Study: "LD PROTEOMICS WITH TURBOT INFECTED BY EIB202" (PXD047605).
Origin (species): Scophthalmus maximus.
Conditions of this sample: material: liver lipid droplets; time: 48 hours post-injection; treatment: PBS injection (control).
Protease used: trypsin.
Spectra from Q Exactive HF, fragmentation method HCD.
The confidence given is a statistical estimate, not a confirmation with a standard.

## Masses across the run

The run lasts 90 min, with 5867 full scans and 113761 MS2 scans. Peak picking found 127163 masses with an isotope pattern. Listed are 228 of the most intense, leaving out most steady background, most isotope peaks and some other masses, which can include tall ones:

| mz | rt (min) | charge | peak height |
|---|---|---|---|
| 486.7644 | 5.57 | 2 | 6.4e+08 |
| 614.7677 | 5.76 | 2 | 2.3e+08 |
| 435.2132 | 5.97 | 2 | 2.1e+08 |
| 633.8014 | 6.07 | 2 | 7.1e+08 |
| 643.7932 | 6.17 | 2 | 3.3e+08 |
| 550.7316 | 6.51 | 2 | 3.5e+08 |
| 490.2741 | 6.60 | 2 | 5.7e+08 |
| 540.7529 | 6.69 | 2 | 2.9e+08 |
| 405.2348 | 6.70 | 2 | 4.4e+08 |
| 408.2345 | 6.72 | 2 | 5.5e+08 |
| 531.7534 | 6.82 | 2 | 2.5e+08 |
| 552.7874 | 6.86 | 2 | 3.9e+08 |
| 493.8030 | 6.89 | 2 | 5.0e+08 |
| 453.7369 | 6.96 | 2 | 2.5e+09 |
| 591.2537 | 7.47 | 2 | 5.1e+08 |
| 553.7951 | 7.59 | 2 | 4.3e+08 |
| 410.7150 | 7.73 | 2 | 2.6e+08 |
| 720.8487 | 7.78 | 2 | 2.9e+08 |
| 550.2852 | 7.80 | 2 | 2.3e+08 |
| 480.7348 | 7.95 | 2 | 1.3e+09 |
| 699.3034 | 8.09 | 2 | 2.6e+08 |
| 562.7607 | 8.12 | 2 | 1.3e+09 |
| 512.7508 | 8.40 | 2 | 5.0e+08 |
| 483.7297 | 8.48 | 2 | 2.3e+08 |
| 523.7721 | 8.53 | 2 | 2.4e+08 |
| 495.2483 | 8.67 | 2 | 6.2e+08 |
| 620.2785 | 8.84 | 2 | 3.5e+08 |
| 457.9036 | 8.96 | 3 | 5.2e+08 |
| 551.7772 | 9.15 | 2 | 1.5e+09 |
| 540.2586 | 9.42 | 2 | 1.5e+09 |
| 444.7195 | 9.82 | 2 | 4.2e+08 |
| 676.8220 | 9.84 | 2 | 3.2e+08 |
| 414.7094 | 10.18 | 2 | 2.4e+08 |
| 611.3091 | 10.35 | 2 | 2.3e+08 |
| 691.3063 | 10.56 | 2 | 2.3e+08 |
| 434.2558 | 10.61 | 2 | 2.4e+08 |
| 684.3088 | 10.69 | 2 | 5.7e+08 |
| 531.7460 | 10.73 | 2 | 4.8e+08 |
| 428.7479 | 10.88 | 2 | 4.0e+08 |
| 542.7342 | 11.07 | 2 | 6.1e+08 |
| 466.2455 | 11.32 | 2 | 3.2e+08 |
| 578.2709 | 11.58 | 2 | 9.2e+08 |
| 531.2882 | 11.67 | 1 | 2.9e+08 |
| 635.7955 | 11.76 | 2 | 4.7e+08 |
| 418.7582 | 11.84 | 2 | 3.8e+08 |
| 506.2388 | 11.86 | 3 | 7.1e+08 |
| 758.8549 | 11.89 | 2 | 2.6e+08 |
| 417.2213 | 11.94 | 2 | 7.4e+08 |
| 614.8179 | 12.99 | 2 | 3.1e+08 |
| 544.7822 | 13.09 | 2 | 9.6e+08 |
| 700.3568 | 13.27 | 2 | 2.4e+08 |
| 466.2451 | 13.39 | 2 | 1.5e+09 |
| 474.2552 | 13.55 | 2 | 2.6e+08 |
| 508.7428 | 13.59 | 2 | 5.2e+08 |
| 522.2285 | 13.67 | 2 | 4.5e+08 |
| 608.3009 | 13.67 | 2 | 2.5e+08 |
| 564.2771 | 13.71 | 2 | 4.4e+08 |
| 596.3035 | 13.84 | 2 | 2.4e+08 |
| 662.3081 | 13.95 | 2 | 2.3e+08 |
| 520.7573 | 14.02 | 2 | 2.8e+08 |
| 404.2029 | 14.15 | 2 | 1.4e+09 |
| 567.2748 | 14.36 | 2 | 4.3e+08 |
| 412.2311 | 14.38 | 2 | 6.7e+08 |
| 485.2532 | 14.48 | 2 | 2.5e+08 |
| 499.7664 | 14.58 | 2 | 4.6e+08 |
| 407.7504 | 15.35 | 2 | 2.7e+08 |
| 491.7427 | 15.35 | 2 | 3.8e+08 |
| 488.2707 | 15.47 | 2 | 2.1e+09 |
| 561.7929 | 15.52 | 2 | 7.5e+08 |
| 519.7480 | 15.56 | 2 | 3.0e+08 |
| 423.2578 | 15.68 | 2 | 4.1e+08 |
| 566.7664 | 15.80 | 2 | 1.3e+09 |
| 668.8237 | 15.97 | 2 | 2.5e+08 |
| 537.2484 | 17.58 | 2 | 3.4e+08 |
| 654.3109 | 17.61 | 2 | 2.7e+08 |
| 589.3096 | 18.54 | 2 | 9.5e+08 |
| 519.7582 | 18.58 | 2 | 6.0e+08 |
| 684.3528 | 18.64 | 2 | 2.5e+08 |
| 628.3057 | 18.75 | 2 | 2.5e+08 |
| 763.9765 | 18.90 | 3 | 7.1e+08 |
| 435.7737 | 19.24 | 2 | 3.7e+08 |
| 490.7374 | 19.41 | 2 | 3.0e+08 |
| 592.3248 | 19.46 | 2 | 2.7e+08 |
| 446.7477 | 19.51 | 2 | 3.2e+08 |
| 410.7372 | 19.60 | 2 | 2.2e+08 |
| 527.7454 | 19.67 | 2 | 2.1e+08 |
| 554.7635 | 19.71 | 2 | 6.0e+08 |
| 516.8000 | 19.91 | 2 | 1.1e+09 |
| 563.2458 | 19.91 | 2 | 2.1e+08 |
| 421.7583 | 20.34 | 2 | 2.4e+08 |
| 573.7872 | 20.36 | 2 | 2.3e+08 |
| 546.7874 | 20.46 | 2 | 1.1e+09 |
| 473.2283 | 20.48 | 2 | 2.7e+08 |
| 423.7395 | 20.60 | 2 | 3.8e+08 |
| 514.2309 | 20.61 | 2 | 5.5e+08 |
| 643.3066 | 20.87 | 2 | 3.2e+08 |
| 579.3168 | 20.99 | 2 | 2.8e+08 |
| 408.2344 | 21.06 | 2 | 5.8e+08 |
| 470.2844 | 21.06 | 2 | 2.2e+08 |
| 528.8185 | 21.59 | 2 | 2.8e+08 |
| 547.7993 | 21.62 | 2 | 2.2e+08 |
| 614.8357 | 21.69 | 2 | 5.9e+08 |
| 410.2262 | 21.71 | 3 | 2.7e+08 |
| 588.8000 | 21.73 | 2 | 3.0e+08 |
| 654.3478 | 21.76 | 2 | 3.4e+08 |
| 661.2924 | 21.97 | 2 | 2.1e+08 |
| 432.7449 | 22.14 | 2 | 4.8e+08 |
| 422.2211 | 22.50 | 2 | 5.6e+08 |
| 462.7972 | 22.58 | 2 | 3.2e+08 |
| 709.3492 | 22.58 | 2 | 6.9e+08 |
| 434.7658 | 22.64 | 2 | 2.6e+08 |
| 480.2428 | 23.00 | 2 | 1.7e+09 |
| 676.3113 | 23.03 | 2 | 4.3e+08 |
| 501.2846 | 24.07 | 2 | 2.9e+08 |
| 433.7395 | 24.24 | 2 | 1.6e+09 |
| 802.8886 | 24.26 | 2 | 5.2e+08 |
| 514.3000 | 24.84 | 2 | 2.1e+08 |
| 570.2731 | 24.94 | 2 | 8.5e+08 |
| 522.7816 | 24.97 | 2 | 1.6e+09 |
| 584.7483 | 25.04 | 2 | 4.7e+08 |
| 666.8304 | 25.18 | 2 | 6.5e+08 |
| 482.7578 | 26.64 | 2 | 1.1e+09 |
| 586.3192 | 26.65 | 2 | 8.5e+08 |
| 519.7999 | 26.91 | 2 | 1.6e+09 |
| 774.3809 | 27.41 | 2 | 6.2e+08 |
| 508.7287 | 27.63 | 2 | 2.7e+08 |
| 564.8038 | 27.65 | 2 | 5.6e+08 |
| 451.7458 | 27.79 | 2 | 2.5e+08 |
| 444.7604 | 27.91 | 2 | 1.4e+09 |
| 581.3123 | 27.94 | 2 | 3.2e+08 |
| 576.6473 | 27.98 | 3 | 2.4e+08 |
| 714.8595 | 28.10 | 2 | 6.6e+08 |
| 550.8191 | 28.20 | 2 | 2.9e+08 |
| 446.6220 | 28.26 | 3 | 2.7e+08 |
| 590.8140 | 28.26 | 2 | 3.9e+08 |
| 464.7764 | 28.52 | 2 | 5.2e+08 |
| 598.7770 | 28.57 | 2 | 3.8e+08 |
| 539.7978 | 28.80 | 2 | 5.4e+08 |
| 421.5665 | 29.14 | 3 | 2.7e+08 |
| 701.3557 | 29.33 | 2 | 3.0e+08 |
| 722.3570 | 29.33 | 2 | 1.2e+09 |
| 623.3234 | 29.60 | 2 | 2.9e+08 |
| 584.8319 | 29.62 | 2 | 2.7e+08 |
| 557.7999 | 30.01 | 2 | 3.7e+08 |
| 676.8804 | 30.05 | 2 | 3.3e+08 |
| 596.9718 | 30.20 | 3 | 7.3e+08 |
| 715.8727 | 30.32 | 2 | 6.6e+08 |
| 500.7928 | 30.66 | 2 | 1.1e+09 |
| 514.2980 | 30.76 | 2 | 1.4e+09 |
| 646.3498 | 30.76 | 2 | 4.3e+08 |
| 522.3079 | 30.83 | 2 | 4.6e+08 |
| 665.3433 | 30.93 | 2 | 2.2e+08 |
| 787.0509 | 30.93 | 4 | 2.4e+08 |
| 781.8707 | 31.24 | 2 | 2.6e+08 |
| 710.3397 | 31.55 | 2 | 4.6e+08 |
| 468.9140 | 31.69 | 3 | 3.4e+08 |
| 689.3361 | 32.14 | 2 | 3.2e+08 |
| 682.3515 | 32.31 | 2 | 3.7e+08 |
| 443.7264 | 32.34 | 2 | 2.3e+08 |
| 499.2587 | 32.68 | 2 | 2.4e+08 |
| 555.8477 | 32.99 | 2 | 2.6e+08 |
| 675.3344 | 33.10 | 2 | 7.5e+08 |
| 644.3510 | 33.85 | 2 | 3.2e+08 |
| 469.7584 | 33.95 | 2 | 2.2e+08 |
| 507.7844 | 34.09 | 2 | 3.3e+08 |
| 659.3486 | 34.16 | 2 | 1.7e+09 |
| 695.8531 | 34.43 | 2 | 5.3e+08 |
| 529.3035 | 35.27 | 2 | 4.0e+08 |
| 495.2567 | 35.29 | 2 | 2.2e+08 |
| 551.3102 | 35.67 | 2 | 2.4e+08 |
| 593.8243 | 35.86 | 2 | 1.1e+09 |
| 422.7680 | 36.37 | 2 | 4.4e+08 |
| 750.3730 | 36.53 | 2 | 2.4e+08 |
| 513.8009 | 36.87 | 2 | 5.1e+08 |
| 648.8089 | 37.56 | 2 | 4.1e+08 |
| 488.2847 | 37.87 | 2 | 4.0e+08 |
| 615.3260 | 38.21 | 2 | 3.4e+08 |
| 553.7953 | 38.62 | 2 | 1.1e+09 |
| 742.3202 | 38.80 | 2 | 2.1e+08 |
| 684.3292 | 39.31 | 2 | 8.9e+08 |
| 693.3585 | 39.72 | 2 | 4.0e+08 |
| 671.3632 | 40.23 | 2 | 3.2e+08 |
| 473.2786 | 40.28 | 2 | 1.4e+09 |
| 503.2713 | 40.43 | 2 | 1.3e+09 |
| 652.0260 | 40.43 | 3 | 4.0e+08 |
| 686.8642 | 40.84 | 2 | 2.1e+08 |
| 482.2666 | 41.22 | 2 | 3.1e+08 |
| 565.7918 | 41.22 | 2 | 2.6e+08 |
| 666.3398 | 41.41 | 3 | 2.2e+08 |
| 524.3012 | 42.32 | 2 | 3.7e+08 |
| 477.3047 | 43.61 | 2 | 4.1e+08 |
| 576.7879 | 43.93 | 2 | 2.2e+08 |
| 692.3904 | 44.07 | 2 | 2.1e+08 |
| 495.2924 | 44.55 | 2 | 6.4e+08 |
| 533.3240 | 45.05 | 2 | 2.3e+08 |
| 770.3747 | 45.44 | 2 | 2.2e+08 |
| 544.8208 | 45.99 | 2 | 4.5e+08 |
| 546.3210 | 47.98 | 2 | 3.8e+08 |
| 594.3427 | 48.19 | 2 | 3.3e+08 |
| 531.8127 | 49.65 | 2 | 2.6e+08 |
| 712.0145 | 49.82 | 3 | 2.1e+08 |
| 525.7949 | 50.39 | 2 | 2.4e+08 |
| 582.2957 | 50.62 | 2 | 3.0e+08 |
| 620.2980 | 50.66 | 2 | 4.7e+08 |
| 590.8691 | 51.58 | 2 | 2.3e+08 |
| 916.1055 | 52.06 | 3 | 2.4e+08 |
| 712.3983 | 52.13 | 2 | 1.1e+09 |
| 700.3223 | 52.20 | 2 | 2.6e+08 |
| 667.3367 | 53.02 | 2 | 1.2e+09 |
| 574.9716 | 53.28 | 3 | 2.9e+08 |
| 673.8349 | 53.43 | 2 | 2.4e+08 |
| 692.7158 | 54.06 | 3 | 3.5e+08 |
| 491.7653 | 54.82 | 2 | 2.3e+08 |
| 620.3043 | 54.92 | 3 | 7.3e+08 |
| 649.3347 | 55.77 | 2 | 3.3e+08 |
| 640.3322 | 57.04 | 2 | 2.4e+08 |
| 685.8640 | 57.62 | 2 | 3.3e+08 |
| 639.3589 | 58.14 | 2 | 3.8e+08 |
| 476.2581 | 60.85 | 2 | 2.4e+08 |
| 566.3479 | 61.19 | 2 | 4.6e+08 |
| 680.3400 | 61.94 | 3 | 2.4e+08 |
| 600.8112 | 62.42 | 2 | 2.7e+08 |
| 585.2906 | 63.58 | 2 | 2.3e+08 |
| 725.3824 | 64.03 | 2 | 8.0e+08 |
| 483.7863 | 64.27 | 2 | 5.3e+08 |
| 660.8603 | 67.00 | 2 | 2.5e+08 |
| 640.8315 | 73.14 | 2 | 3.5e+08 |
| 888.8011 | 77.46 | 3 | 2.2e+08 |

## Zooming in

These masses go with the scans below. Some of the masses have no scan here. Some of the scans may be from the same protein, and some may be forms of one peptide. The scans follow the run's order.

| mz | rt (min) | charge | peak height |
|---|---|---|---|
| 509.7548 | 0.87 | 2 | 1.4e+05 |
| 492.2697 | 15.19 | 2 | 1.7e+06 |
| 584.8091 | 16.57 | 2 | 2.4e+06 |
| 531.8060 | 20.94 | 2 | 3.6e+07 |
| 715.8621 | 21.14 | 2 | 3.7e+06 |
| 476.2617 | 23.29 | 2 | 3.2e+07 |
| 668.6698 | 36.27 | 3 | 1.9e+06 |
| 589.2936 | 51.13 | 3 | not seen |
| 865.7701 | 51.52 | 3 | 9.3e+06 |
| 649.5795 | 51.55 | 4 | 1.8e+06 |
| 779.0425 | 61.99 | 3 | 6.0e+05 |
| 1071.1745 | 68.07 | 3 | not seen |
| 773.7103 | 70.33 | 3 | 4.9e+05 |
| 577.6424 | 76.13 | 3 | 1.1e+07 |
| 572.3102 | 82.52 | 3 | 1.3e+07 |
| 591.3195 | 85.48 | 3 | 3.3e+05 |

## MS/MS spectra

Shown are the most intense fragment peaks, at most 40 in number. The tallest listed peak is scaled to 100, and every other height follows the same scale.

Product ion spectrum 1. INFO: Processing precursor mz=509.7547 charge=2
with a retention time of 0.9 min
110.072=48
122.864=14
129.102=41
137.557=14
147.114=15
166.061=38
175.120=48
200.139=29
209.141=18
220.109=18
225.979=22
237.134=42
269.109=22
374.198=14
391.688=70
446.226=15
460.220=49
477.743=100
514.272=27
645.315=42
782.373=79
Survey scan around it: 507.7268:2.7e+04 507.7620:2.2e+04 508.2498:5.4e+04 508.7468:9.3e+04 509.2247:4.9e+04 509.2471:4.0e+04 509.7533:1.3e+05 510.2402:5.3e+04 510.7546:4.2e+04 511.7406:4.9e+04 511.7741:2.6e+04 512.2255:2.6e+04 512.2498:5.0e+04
First choice: VHHMGGPGAR
Assignment confidence: fairly high, 95%
Next best: none found
Source protein: Amine oxidase (si:ch211-127i16.2, A0A8D3AYB6)
Fragment matches: 110.072 (imm(H)) | 175.120 (y1) | 209.141 (a2) | 237.134 (b2) | 269.109 (internal HM) | 374.198 (b3) | 391.688 (y8 2+) | 460.220 (y9 2+) | 514.272 (y6) | 645.315 (y7) | 782.373 (y8)

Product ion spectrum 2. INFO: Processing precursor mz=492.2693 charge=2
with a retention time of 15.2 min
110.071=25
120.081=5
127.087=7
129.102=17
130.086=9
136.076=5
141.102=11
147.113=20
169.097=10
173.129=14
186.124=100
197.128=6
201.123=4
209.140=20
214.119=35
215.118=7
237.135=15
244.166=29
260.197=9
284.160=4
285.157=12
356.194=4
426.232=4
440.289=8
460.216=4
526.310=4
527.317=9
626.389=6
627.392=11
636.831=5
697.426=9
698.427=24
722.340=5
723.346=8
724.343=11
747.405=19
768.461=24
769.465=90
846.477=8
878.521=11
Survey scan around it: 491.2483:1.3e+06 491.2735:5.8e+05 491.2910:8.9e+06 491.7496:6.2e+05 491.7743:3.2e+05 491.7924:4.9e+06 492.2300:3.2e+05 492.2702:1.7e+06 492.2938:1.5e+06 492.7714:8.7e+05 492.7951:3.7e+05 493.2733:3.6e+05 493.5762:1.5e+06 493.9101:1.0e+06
First choice: HVWTAELK
Assignment confidence: high, 99%
Next best: none found
Source protein: Amine oxidase (si:ch211-127i16.2, A0A8D3AYB6)
Fragment matches: 110.071 (imm(H)) | 129.102 (y1-H2O) | 130.086 (y1-NH3) | 147.113 (y1) | 209.140 (a2) | 237.135 (b2) | 260.197 (y2) | 724.343 (b6) | 747.405 (y6) | 846.477 (y7)
Another precursor seems to contribute: NVAAVSPVPK/2 at m/z 491.29, with 214.119 (b2) | 244.166 (y2) | 285.157 (b3) | 356.194 (b4) | 440.289 (y4) | 527.317 (y5) | 626.389 (y6) | 697.426 (y7) | 768.461 (y8)

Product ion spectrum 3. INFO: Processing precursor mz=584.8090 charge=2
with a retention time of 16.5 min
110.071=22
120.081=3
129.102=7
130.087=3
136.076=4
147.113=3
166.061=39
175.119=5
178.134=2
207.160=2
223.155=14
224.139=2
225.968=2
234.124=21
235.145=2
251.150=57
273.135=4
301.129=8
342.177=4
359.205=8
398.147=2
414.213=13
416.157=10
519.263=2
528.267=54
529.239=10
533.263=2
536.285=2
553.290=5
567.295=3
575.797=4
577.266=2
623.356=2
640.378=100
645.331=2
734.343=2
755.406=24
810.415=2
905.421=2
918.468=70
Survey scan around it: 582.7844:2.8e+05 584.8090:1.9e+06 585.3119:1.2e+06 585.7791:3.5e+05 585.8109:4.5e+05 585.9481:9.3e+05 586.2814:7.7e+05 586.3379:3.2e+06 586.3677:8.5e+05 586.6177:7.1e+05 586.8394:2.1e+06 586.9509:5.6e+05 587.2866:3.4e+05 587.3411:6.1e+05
First choice: IHYDPALPSR
Assignment confidence: high, 99%
Next best: none found
Source protein: Amine oxidase (si:ch211-127i16.2, A0A8D3AYB6)
Fragment matches: 110.071 (imm(H)) | 136.076 (imm(Y)) | 175.119 (y1) | 223.155 (a2) | 251.150 (b2) | 273.135 (internal HY-CO) | 301.129 (internal HY) | 342.177 (y3-NH3) | 359.205 (y3) | 414.213 (b3) | 416.157 (internal HYD) | 519.263 (y9-H2O 2+) | 528.267 (y9 2+) | 529.239 (b4) | 623.356 (y6-NH3) | 640.378 (y6) | 755.406 (y7) | 810.415 (b7) | 918.468 (y8)

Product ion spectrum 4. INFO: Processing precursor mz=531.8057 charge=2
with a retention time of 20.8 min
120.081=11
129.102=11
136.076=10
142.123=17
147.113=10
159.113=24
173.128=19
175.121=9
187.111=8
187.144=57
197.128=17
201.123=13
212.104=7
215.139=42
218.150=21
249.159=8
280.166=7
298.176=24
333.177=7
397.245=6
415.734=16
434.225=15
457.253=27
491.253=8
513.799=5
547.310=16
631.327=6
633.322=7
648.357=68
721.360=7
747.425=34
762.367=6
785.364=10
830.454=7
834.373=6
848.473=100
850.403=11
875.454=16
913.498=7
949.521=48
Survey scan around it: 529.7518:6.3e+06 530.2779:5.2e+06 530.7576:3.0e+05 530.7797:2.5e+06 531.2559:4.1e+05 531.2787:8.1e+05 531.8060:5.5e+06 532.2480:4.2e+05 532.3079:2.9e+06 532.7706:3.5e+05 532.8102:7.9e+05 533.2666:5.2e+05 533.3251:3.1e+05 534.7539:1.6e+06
First choice: ITTVTLTDAK
Assignment confidence: high, 99%
Next best: none found
Source protein: alpha-glucosidase (si, A0A8D3C296)
Fragment matches: 129.102 (y1-H2O) | 147.113 (y1) | 187.144 (a2) | 197.128 (b2-H2O) | 201.123 (y2-NH3) | 215.139 (b2) | 218.150 (y2) | 298.176 (b3-H2O) | 333.177 (y3) | 397.245 (b4-H2O) | 415.734 (y8-H2O 2+) | 434.225 (y4) | 547.310 (y5) | 631.327 (y6-NH3) | 648.357 (y6) | 747.425 (y7) | 848.473 (y8) | 949.521 (y9)

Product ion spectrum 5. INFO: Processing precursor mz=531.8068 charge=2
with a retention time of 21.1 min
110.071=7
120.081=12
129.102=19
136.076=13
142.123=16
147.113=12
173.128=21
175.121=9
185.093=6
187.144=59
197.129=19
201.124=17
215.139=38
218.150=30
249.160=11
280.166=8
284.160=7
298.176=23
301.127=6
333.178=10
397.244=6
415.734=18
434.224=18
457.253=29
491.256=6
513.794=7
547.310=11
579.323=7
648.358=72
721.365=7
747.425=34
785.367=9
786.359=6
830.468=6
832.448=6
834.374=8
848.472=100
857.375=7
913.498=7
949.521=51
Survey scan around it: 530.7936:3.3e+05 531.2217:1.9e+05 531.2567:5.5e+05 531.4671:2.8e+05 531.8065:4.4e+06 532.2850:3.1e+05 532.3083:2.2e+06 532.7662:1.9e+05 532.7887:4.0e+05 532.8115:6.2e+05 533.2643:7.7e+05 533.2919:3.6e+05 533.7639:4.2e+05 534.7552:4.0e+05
Same precursor as scan 4 and at about the same time. Recurring here: that scan's y2, y3, y4, y5, y6, y7, y8 and y9.
First choice: ITTVTLTDAK
Assignment confidence: high, 99%
Next best: none found
Source protein: alpha-glucosidase (si, A0A8D3C296)
Fragment matches: 129.102 (y1-H2O) | 147.113 (y1) | 187.144 (a2) | 197.129 (b2-H2O) | 201.124 (y2-NH3) | 215.139 (b2) | 218.150 (y2) | 298.176 (b3-H2O) | 333.178 (y3) | 397.244 (b4-H2O) | 415.734 (y8-H2O 2+) | 434.224 (y4) | 547.310 (y5) | 648.358 (y6) | 747.425 (y7) | 830.468 (y8-H2O) | 848.472 (y8) | 949.521 (y9)

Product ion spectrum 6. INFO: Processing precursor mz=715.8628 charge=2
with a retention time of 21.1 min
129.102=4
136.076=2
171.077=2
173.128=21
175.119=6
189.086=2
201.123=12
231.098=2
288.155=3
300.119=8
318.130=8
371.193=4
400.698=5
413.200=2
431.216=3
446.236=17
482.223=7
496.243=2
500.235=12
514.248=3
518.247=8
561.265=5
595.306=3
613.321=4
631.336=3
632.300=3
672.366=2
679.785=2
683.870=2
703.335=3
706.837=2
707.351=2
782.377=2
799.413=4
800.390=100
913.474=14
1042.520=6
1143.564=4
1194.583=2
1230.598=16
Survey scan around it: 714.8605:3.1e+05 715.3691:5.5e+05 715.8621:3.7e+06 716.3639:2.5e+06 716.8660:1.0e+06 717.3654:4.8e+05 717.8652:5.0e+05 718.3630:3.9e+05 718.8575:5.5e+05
First choice: TVSTEIPAAN[+0.9840]GVDR
Assignment confidence: high, 99%
Next best: none found
Source protein: Amine oxidase (si:ch211-127i16.2, A0A8D3AYB6)
Fragment matches: 171.077 (internal ST-H2O) | 173.128 (a2) | 175.119 (y1) | 189.086 (internal ST) | 201.123 (b2) | 231.098 (internal TE) | 288.155 (b3) | 300.119 (internal STE-H2O) | 318.130 (internal STE) | 371.193 (b4-H2O) | 400.698 (y8 2+) | 431.216 (internal STEI) | 446.236 (y4) | 500.235 (b5-H2O) | 518.247 (b5) | 561.265 (y5) | 613.321 (b6-H2O) | 631.336 (b6) | 632.300 (y6) | 703.335 (y7) | 707.351 (precursor-NH3 2+) | 782.377 (y8-H2O) | 799.413 (b8) | 800.390 (y8) | 913.474 (y9) | 1143.564 (y11) | 1230.598 (y12)

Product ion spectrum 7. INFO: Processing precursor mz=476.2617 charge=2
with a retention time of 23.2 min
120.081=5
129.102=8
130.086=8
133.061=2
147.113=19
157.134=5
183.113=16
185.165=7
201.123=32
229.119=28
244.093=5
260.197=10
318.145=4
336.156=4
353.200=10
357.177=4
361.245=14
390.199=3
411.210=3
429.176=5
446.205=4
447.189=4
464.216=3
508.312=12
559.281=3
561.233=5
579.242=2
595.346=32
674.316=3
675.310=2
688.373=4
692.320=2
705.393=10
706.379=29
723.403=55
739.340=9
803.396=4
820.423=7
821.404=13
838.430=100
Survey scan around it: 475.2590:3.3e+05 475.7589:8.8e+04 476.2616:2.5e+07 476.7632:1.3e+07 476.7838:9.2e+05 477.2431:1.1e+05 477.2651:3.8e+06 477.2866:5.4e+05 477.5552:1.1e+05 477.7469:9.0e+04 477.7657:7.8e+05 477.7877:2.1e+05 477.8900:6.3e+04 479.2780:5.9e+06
First choice: LDQSFTIK
Assignment confidence: high, 99%
Next best: none found
Source protein: alpha-glucosidase (si, A0A8D3C296)
Fragment matches: 120.081 (imm(F)) | 129.102 (y1-H2O) | 130.086 (y1-NH3) | 147.113 (y1) | 201.123 (a2) | 229.119 (b2) | 244.093 (internal DQ) | 260.197 (y2) | 318.145 (internal SFT-H2O) | 336.156 (internal SFT) | 353.200 (y6-H2O 2+) | 357.177 (b3) | 361.245 (y3) | 411.210 (y7-NH3 2+) | 464.216 (internal QSFT) | 508.312 (y4) | 595.346 (y5) | 674.316 (b6-H2O) | 692.320 (b6) | 705.393 (y6-H2O) | 706.379 (y6-NH3) | 723.403 (y6) | 820.423 (y7-H2O) | 821.404 (y7-NH3) | 838.430 (y7)

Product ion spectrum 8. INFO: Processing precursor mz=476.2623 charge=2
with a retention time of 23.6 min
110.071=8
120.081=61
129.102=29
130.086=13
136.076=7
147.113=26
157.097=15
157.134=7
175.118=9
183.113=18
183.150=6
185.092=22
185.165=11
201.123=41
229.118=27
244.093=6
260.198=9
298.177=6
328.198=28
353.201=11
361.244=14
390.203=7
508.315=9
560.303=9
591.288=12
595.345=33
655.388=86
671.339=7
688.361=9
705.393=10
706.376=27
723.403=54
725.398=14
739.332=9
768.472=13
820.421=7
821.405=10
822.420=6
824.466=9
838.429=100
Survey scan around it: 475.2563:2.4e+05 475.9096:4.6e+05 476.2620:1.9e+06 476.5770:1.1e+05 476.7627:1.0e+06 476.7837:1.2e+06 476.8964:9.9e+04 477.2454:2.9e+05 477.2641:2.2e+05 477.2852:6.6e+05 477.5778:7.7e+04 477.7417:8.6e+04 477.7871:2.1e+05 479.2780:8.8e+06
Same precursor as scan 7 and at about the same time. Shared peaks include scan 7's b2, y1, y2, y3, y4, y5, y6 and y7.
First choice: LDQSFTIK
Assignment confidence: high, 99%
Next best: none found
Source protein: alpha-glucosidase (si, A0A8D3C296)
Fragment matches: 120.081 (imm(F)) | 129.102 (y1-H2O) | 130.086 (y1-NH3) | 147.113 (y1) | 201.123 (a2) | 229.118 (b2) | 244.093 (internal DQ) | 260.198 (y2) | 298.177 (y5 2+) | 353.201 (y6-H2O 2+) | 361.244 (y3) | 508.315 (y4) | 595.345 (y5) | 705.393 (y6-H2O) | 706.376 (y6-NH3) | 723.403 (y6) | 820.421 (y7-H2O) | 821.405 (y7-NH3) | 838.429 (y7)

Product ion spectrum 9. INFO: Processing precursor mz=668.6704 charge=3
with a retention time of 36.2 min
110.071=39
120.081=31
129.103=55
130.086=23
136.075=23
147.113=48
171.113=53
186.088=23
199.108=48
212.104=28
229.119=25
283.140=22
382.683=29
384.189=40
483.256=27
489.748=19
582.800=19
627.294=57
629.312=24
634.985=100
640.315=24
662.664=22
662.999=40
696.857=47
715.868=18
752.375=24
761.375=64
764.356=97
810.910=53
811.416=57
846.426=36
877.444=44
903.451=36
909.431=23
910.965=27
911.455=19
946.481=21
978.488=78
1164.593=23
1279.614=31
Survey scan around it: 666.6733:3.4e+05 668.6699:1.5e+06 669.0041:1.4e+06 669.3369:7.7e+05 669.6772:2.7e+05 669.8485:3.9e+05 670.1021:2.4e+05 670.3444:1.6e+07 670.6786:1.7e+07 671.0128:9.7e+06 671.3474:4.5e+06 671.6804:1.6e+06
First choice: TPNAVELDSVTLHSYTEK
Assignment confidence: high, 99%
Next best: none found
Source protein: Amine oxidase (si:ch211-127i16.2, A0A8D3AYB6)
Fragment matches: 110.071 (imm(H)) | 129.103 (y1-H2O) | 130.086 (y1-NH3) | 136.075 (imm(Y)) | 147.113 (y1) | 171.113 (a2) | 186.088 (internal NA) | 199.108 (b2) | 212.104 (internal PN) | 229.119 (internal VE) | 283.140 (internal PNA) | 382.683 (y6 2+) | 384.189 (b4) | 483.256 (b5) | 489.748 (y8 2+) | 582.800 (y10 2+) | 627.294 (y5) | 634.985 (y17 3+) | 640.315 (y11 2+) | 662.664 (precursor-H2O 3+) | 662.999 (precursor-NH3 3+) | 696.857 (y12 2+) | 752.375 (y13-H2O 2+) | 761.375 (y13 2+) | 764.356 (y6) | 810.910 (y14 2+) | 811.416 (y14 2+ M+1) | 846.426 (y15 2+) | 877.444 (y7) | 903.451 (y16 2+) | 909.431 (b9-H2O) | 978.488 (y8) | 1164.593 (y10) | 1279.614 (y11)

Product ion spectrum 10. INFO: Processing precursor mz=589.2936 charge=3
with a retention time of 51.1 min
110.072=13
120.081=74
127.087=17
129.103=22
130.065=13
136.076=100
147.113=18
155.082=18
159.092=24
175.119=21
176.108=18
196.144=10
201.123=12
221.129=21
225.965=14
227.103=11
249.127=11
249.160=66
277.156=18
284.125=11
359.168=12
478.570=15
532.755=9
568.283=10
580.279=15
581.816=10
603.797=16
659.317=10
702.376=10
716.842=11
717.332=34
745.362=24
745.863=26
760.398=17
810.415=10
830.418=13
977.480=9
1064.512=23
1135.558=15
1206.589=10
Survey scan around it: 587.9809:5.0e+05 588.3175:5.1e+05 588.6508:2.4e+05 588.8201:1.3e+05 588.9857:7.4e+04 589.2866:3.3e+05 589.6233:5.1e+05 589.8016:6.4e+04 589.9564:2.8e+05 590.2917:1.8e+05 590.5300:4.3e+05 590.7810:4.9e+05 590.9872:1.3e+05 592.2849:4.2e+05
First choice: YLGPEAASFIHFEER
Assignment confidence: fairly high, 90%
Next best: none found
Source protein: Amine oxidase (si:ch211-127i16.2, A0A8D3AYB6)
Fragment matches: 110.072 (imm(H)) | 120.081 (imm(F)) | 127.087 (internal GP-CO) | 136.076 (imm(Y)) | 155.082 (internal GP) | 175.119 (y1) | 227.103 (internal PE) | 249.160 (a2) | 277.156 (b2) | 284.125 (internal GPE) | 359.168 (y5 2+) | 532.755 (y8 2+) | 568.283 (y9 2+) | 580.279 (y4) | 603.797 (y10 2+) | 659.317 (y11-H2O 2+) | 716.842 (y12 2+) | 717.332 (y5) | 745.362 (y13 2+) | 745.863 (y13 2+ M+1) | 830.418 (y6) | 977.480 (y7) | 1064.512 (y8) | 1135.558 (y9) | 1206.589 (y10)

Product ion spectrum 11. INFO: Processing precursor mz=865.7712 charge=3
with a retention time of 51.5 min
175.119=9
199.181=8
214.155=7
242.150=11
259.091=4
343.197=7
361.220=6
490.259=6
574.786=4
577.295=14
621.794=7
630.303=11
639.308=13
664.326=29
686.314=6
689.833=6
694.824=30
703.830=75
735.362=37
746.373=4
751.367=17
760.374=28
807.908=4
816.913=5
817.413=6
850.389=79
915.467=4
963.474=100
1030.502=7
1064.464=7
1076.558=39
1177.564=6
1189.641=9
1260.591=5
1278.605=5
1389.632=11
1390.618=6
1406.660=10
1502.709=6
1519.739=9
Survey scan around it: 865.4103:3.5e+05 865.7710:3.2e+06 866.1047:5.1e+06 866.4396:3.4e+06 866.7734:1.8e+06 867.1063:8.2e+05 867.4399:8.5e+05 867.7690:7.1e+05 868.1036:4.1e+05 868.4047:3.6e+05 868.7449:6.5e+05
First choice: QLTPQHNLDTEELIIDASSESVR
Assignment confidence: high, 99%
Next best: none found
Source protein: alpha-glucosidase (si, A0A8D3C296)
Fragment matches: 175.119 (y1) | 214.155 (a2) | 242.150 (b2) | 259.091 (internal EE) | 343.197 (b3) | 361.220 (y3) | 490.259 (y4) | 574.786 (b10 2+) | 577.295 (y5) | 630.303 (b11-H2O 2+) | 639.308 (b11 2+) | 664.326 (y6) | 694.824 (b12-H2O 2+) | 703.830 (b12 2+) | 735.362 (y7) | 751.367 (b13-H2O 2+) | 760.374 (b13 2+) | 807.908 (b14-H2O 2+) | 816.913 (b14 2+) | 817.413 (b14 2+ M+1) | 850.389 (y8) | 915.467 (b8-NH3) | 963.474 (y9) | 1030.502 (b9-NH3) | 1076.558 (y10) | 1189.641 (y11) | 1260.591 (b11-NH3) | 1389.632 (b12-NH3) | 1406.660 (b12) | 1502.709 (b13-NH3) | 1519.739 (b13)

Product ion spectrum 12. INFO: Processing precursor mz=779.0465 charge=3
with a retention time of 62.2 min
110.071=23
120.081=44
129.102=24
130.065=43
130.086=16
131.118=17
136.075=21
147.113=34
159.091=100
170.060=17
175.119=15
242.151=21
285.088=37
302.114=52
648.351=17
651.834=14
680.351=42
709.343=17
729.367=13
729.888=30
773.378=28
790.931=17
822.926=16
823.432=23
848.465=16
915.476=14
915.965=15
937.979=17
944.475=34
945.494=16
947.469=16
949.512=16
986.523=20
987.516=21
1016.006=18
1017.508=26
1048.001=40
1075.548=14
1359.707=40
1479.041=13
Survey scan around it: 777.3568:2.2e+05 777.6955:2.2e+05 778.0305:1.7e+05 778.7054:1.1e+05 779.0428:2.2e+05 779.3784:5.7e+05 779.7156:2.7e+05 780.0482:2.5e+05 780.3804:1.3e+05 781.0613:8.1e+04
First choice: WDFGGQWVGSTQTHIM[+15.9949]ELVK
Assignment confidence: fairly high, 90%
Next best: none found
Source protein: Amine oxidase (si:ch211-127i16.2, A0A8D3AYB6)
Fragment matches: 110.071 (imm(H)) | 120.081 (imm(F)) | 129.102 (y1-H2O) | 130.086 (y1-NH3) | 147.113 (y1) | 159.091 (imm(W)) | 302.114 (b2) | 648.351 (y12-CH4SO 2+) | 651.834 (y11 2+) | 680.351 (y12 2+) | 729.888 (y13 2+) | 773.378 (precursor-NH3 3+) | 790.931 (y14-CH4SO 2+) | 822.926 (y14 2+) | 823.432 (y14 2+ M+1) | 915.476 (y16 2+) | 986.523 (y8) | 1017.508 (y18 2+) | 1359.707 (y12)

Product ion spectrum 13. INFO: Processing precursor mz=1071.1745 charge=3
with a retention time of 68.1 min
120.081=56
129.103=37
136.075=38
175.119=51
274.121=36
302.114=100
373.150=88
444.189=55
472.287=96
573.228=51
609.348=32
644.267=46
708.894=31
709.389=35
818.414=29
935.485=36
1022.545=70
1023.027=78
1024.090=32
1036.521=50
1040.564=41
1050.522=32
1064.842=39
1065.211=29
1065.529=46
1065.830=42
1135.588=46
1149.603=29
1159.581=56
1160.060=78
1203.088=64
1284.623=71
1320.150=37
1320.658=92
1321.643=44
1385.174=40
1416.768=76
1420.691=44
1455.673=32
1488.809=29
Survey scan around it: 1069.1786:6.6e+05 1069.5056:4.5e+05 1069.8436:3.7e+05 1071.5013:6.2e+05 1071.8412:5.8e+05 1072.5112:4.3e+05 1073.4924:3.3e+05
First choice: DWAAEAYSGGC[+57.0215]PVNVM[+15.9949]APGLLTYYHPSLR
Assignment confidence: high, 99%
Next best: none found
Source protein: Amine oxidase (si:ch211-127i16.2, A0A8D3AYB6)
Fragment matches: 136.075 (imm(Y)) | 175.119 (y1) | 274.121 (a2) | 302.114 (b2) | 373.150 (b3) | 444.189 (b4) | 472.287 (y4) | 573.228 (b5) | 609.348 (y5) | 644.267 (b6) | 708.894 (y12 2+) | 709.389 (y12 2+ M+1) | 935.485 (y7) | 1022.545 (y18 2+) | 1036.521 (y8) | 1149.603 (y9) | 1159.581 (y21 2+) | 1203.088 (y22 2+) | 1284.623 (y23 2+) | 1320.150 (y24 2+) | 1320.658 (y24 2+ M+1) | 1416.768 (y12)

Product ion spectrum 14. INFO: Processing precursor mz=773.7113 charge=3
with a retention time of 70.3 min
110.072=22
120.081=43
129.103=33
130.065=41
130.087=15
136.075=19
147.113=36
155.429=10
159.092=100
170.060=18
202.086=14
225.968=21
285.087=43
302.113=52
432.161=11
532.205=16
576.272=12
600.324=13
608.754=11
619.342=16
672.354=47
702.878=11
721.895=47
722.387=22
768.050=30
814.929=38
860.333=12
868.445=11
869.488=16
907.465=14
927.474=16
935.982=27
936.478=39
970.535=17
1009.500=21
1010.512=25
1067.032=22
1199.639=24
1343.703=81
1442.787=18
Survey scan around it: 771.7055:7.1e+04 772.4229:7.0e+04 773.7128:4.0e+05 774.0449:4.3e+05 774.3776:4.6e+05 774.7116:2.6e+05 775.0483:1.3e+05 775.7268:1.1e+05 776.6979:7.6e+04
Against scan 12, this peptide measures about 16.01 Da lighter. Recurring here: that scan's b2 and y1. Shifted by that mass, divided by the ion's charge: scan 12's y8 to 970.535, y12 to 1343.703, y12 2+ to 672.354, y13 2+ to 721.895, y14 2+ to 814.929.
First choice: WDFGGQWVGSTQTHIMELVK
Assignment confidence: high, 99%
Next best: none found
Source protein: Amine oxidase (si:ch211-127i16.2, A0A8D3AYB6)
Fragment matches: 110.072 (imm(H)) | 120.081 (imm(F)) | 129.103 (y1-H2O) | 130.087 (y1-NH3) | 147.113 (y1) | 159.092 (imm(W)) | 302.113 (b2) | 600.324 (y10 2+) | 619.342 (y5) | 672.354 (y12 2+) | 721.895 (y13 2+) | 768.050 (precursor-NH3 3+) | 814.929 (y14 2+) | 860.333 (b7-NH3) | 869.488 (y7) | 907.465 (y16 2+) | 927.474 (y17-NH3 2+) | 935.982 (y17 2+) | 936.478 (y17 2+ M+1) | 970.535 (y8) | 1009.500 (y18 2+) | 1067.032 (y19 2+) | 1199.639 (y10) | 1343.703 (y12) | 1442.787 (y13)

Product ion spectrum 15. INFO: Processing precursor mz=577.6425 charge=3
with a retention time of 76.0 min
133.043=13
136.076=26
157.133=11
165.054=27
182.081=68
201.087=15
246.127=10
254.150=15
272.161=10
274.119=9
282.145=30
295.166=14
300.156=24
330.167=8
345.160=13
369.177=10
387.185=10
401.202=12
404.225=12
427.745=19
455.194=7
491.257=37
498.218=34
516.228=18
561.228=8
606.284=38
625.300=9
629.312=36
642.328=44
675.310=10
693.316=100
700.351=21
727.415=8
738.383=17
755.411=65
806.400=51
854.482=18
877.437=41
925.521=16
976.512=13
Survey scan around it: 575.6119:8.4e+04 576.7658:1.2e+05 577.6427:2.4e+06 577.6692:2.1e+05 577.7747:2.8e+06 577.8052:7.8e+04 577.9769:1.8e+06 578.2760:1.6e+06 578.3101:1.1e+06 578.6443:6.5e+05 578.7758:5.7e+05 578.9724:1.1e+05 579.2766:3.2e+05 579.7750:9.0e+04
First choice: M[+15.9949]NPLGLIVALSDSGTAR
Assignment confidence: high, 99%
Next best: none found
Source protein: alpha-glucosidase (si, A0A8D3C296)
Fragment matches: 254.150 (internal ALS-H2O) | 272.161 (internal ALS) | 387.185 (internal ALSD) | 404.225 (y4) | 455.194 (b4-NH3) | 491.257 (y5) | 606.284 (y6) | 625.300 (b6-NH3) | 642.328 (b6) | 675.310 (y7-H2O) | 693.316 (y7) | 727.415 (a7) | 738.383 (b7-NH3) | 755.411 (b7) | 806.400 (y8) | 854.482 (b8) | 877.437 (y9) | 925.521 (b9) | 976.512 (y10)

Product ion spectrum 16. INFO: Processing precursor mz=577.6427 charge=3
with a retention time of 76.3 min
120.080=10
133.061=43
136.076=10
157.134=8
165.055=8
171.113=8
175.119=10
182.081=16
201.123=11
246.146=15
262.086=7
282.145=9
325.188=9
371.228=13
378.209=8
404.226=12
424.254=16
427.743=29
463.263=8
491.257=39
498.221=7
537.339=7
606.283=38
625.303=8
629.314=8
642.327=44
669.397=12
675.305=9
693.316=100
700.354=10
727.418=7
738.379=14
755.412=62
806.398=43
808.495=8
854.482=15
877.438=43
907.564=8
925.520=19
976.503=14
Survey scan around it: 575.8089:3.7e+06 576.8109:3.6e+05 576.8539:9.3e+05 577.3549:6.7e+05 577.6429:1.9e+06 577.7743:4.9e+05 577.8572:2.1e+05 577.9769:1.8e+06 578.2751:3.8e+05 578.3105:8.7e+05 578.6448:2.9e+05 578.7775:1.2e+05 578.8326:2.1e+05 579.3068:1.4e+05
The same precursor as scan 15 and at about the same time. The peaks in common include scan 15's b9, y4, y5, y6, y7, y8, y9 and y10.
First choice: M[+15.9949]NPLGLIVALSDSGTAR
Assignment confidence: high, 99%
Next best: none found
Source protein: alpha-glucosidase (si, A0A8D3C296)
Fragment matches: 171.113 (internal LG) | 175.119 (y1) | 201.123 (internal LS) | 262.086 (b2) | 325.188 (internal NPL) | 371.228 (internal VALS) | 404.226 (y4) | 491.257 (y5) | 606.283 (y6) | 625.303 (b6-NH3) | 642.327 (b6) | 675.305 (y7-H2O) | 693.316 (y7) | 727.418 (a7) | 738.379 (b7-NH3) | 755.412 (b7) | 806.398 (y8) | 854.482 (b8) | 877.438 (y9) | 925.520 (b9) | 976.503 (y10)

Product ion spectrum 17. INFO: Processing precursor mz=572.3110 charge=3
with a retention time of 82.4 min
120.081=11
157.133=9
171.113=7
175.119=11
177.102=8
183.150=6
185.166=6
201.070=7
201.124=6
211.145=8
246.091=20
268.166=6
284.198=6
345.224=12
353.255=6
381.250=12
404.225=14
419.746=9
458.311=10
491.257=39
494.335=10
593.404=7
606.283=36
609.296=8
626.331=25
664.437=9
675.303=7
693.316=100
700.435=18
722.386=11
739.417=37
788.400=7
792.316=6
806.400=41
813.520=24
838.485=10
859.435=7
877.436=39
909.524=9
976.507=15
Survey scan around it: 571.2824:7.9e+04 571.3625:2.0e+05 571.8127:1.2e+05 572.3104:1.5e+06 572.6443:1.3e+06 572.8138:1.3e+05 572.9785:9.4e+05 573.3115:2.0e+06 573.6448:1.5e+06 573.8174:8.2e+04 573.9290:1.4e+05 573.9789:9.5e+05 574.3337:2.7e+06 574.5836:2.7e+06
Compared with scan 15, the neutral mass is about 15.99 Da lighter. Recurring here: scan 15's y4, y5, y6, y7, y8, y9 and y10. Shifted by that mass: that scan's b6 to 626.331, b7 to 739.417, b8 to 838.485, b9 to 909.524.
First choice: MNPLGLIVALSDSGTAR
Assignment confidence: high, 99%
Next best: none found
Source protein: alpha-glucosidase (si, A0A8D3C296)
Fragment matches: 171.113 (internal LG) | 175.119 (y1) | 183.150 (internal PL-CO) | 201.124 (internal LS) | 211.145 (internal PL) | 246.091 (b2) | 268.166 (internal PLG) | 284.198 (internal LGL) | 381.250 (internal PLGL) | 404.225 (y4) | 491.257 (y5) | 494.335 (internal PLGLI) | 593.404 (internal PLGLIV) | 606.283 (y6) | 626.331 (b6) | 675.303 (y7-H2O) | 693.316 (y7) | 722.386 (b7-NH3) | 739.417 (b7) | 806.400 (y8) | 838.485 (b8) | 877.436 (y9) | 909.524 (b9) | 976.507 (y10)

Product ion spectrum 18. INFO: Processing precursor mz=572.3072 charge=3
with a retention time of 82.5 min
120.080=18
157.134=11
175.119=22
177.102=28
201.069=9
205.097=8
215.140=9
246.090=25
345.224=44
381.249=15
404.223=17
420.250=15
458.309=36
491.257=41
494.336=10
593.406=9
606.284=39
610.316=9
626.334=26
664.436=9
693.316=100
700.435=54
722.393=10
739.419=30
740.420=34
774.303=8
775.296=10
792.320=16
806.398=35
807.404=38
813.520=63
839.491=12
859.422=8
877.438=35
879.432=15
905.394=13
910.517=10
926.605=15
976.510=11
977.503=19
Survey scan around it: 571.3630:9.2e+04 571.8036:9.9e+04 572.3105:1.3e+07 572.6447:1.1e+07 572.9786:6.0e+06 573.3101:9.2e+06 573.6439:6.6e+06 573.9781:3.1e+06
The same precursor as scan 17 and at about the same time. Shared peaks include scan 17's y1, y4, y5, y6, y7, y8, y9 and y10.
First choice: MNPLGLIVALSDSGTAR
Assignment confidence: fairly high, 90%
Next best: none found
Source protein: alpha-glucosidase (si, A0A8D3C296)
Fragment matches: 175.119 (y1) | 246.090 (b2) | 381.249 (internal PLGL) | 404.223 (y4) | 491.257 (y5) | 494.336 (internal PLGLI) | 593.406 (internal PLGLIV) | 606.284 (y6) | 626.334 (b6) | 693.316 (y7) | 722.393 (b7-NH3) | 739.419 (b7) | 806.398 (y8) | 859.422 (y9-H2O) | 877.438 (y9) | 976.510 (y10)

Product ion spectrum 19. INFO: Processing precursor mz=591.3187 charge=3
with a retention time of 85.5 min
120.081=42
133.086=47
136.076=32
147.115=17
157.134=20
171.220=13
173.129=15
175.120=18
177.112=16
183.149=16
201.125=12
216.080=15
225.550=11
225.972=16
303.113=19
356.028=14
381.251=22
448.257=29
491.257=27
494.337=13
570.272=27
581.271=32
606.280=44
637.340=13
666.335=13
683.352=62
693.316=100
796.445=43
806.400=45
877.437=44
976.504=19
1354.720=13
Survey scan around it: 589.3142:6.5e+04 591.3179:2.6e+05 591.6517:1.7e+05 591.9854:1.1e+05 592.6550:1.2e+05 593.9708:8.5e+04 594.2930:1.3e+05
Against scan 17, the neutral mass is about 57.02 Da heavier. Recurring here: that scan's y1, y5, y6, y7, y8, y9 and y10. Shifted by that mass: scan 17's b2 to 303.113, b6 to 683.352, b7 to 796.445.
First choice: [+57.0215]-MNPLGLIVALSDSGTAR
Assignment confidence: medium, 65%
Next best: M[+57.0215]NPLGLIVALSDSGTAR [very low, 5%]; something else [very low, 30%]
Localization is not certain.
Source protein: alpha-glucosidase (si, A0A8D3C296), if the peptide is right
Fragment matches (top candidate): 173.129 (internal LS-CO) | 175.120 (y1) | 201.125 (internal LS) | 303.113 (b2) | 381.251 (internal PLGL) | 491.257 (y5) | 494.337 (internal PLGLI) | 570.272 (b5) | 606.280 (y6) | 666.335 (b6-NH3) | 683.352 (b6) | 693.316 (y7) | 796.445 (b7) | 806.400 (y8) | 877.437 (y9) | 976.504 (y10)

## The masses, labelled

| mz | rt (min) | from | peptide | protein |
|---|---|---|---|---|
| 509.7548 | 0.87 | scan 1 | VHHMGGPGAR | si:ch211-127i16.2 |
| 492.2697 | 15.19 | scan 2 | HVWTAELK | si:ch211-127i16.2 |
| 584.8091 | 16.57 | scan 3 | IHYDPALPSR | si:ch211-127i16.2 |
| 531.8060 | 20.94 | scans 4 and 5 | ITTVTLTDAK | alpha-glucosidase (A0A8D3C296) |
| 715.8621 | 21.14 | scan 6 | TVSTEIPAAN[+0.9840]GVDR | si:ch211-127i16.2 |
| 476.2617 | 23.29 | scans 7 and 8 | LDQSFTIK | alpha-glucosidase (A0A8D3C296) |
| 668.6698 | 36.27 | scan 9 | TPNAVELDSVTLHSYTEK | si:ch211-127i16.2 |
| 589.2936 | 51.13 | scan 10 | YLGPEAASFIHFEER | si:ch211-127i16.2 |
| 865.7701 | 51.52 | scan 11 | QLTPQHNLDTEELIIDASSESVR | alpha-glucosidase (A0A8D3C296) |
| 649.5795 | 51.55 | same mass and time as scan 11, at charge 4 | QLTPQHNLDTEELIIDASSESVR | alpha-glucosidase (A0A8D3C296) |
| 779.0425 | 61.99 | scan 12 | WDFGGQWVGSTQTHIM[+15.9949]ELVK | si:ch211-127i16.2 |
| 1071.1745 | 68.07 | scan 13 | DWAAEAYSGGC[+57.0215]PVNVM[+15.9949]APGLLTYYHPSLR | si:ch211-127i16.2 |
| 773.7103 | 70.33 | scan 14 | WDFGGQWVGSTQTHIMELVK | si:ch211-127i16.2 |
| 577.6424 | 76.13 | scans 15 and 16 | M[+15.9949]NPLGLIVALSDSGTAR | alpha-glucosidase (A0A8D3C296) |
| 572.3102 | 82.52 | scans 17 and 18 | MNPLGLIVALSDSGTAR | alpha-glucosidase (A0A8D3C296) |
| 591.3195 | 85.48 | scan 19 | [+57.0215]-MNPLGLIVALSDSGTAR (uncertain) | alpha-glucosidase (A0A8D3C296), if the peptide is right |

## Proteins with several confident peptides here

- Scans 1, 2, 3, 6, 9, 10, 12, 13 and 14: 8 peptides of Amine oxidase (si:ch211-127i16.2, A0A8D3AYB6). These scans cover residues 46-79, 95-104, 145-170, 285-294 and 384-427 of its 475 residues.
- Scans 4, 5, 7, 8, 11, 15, 16, 17 and 18: 4 peptides of alpha-glucosidase (si, A0A8D3C296). These scans cover residues 1699-1715, 1776-1785 and 1790-1820 of its 1825 residues. Scan 19 may belong here too.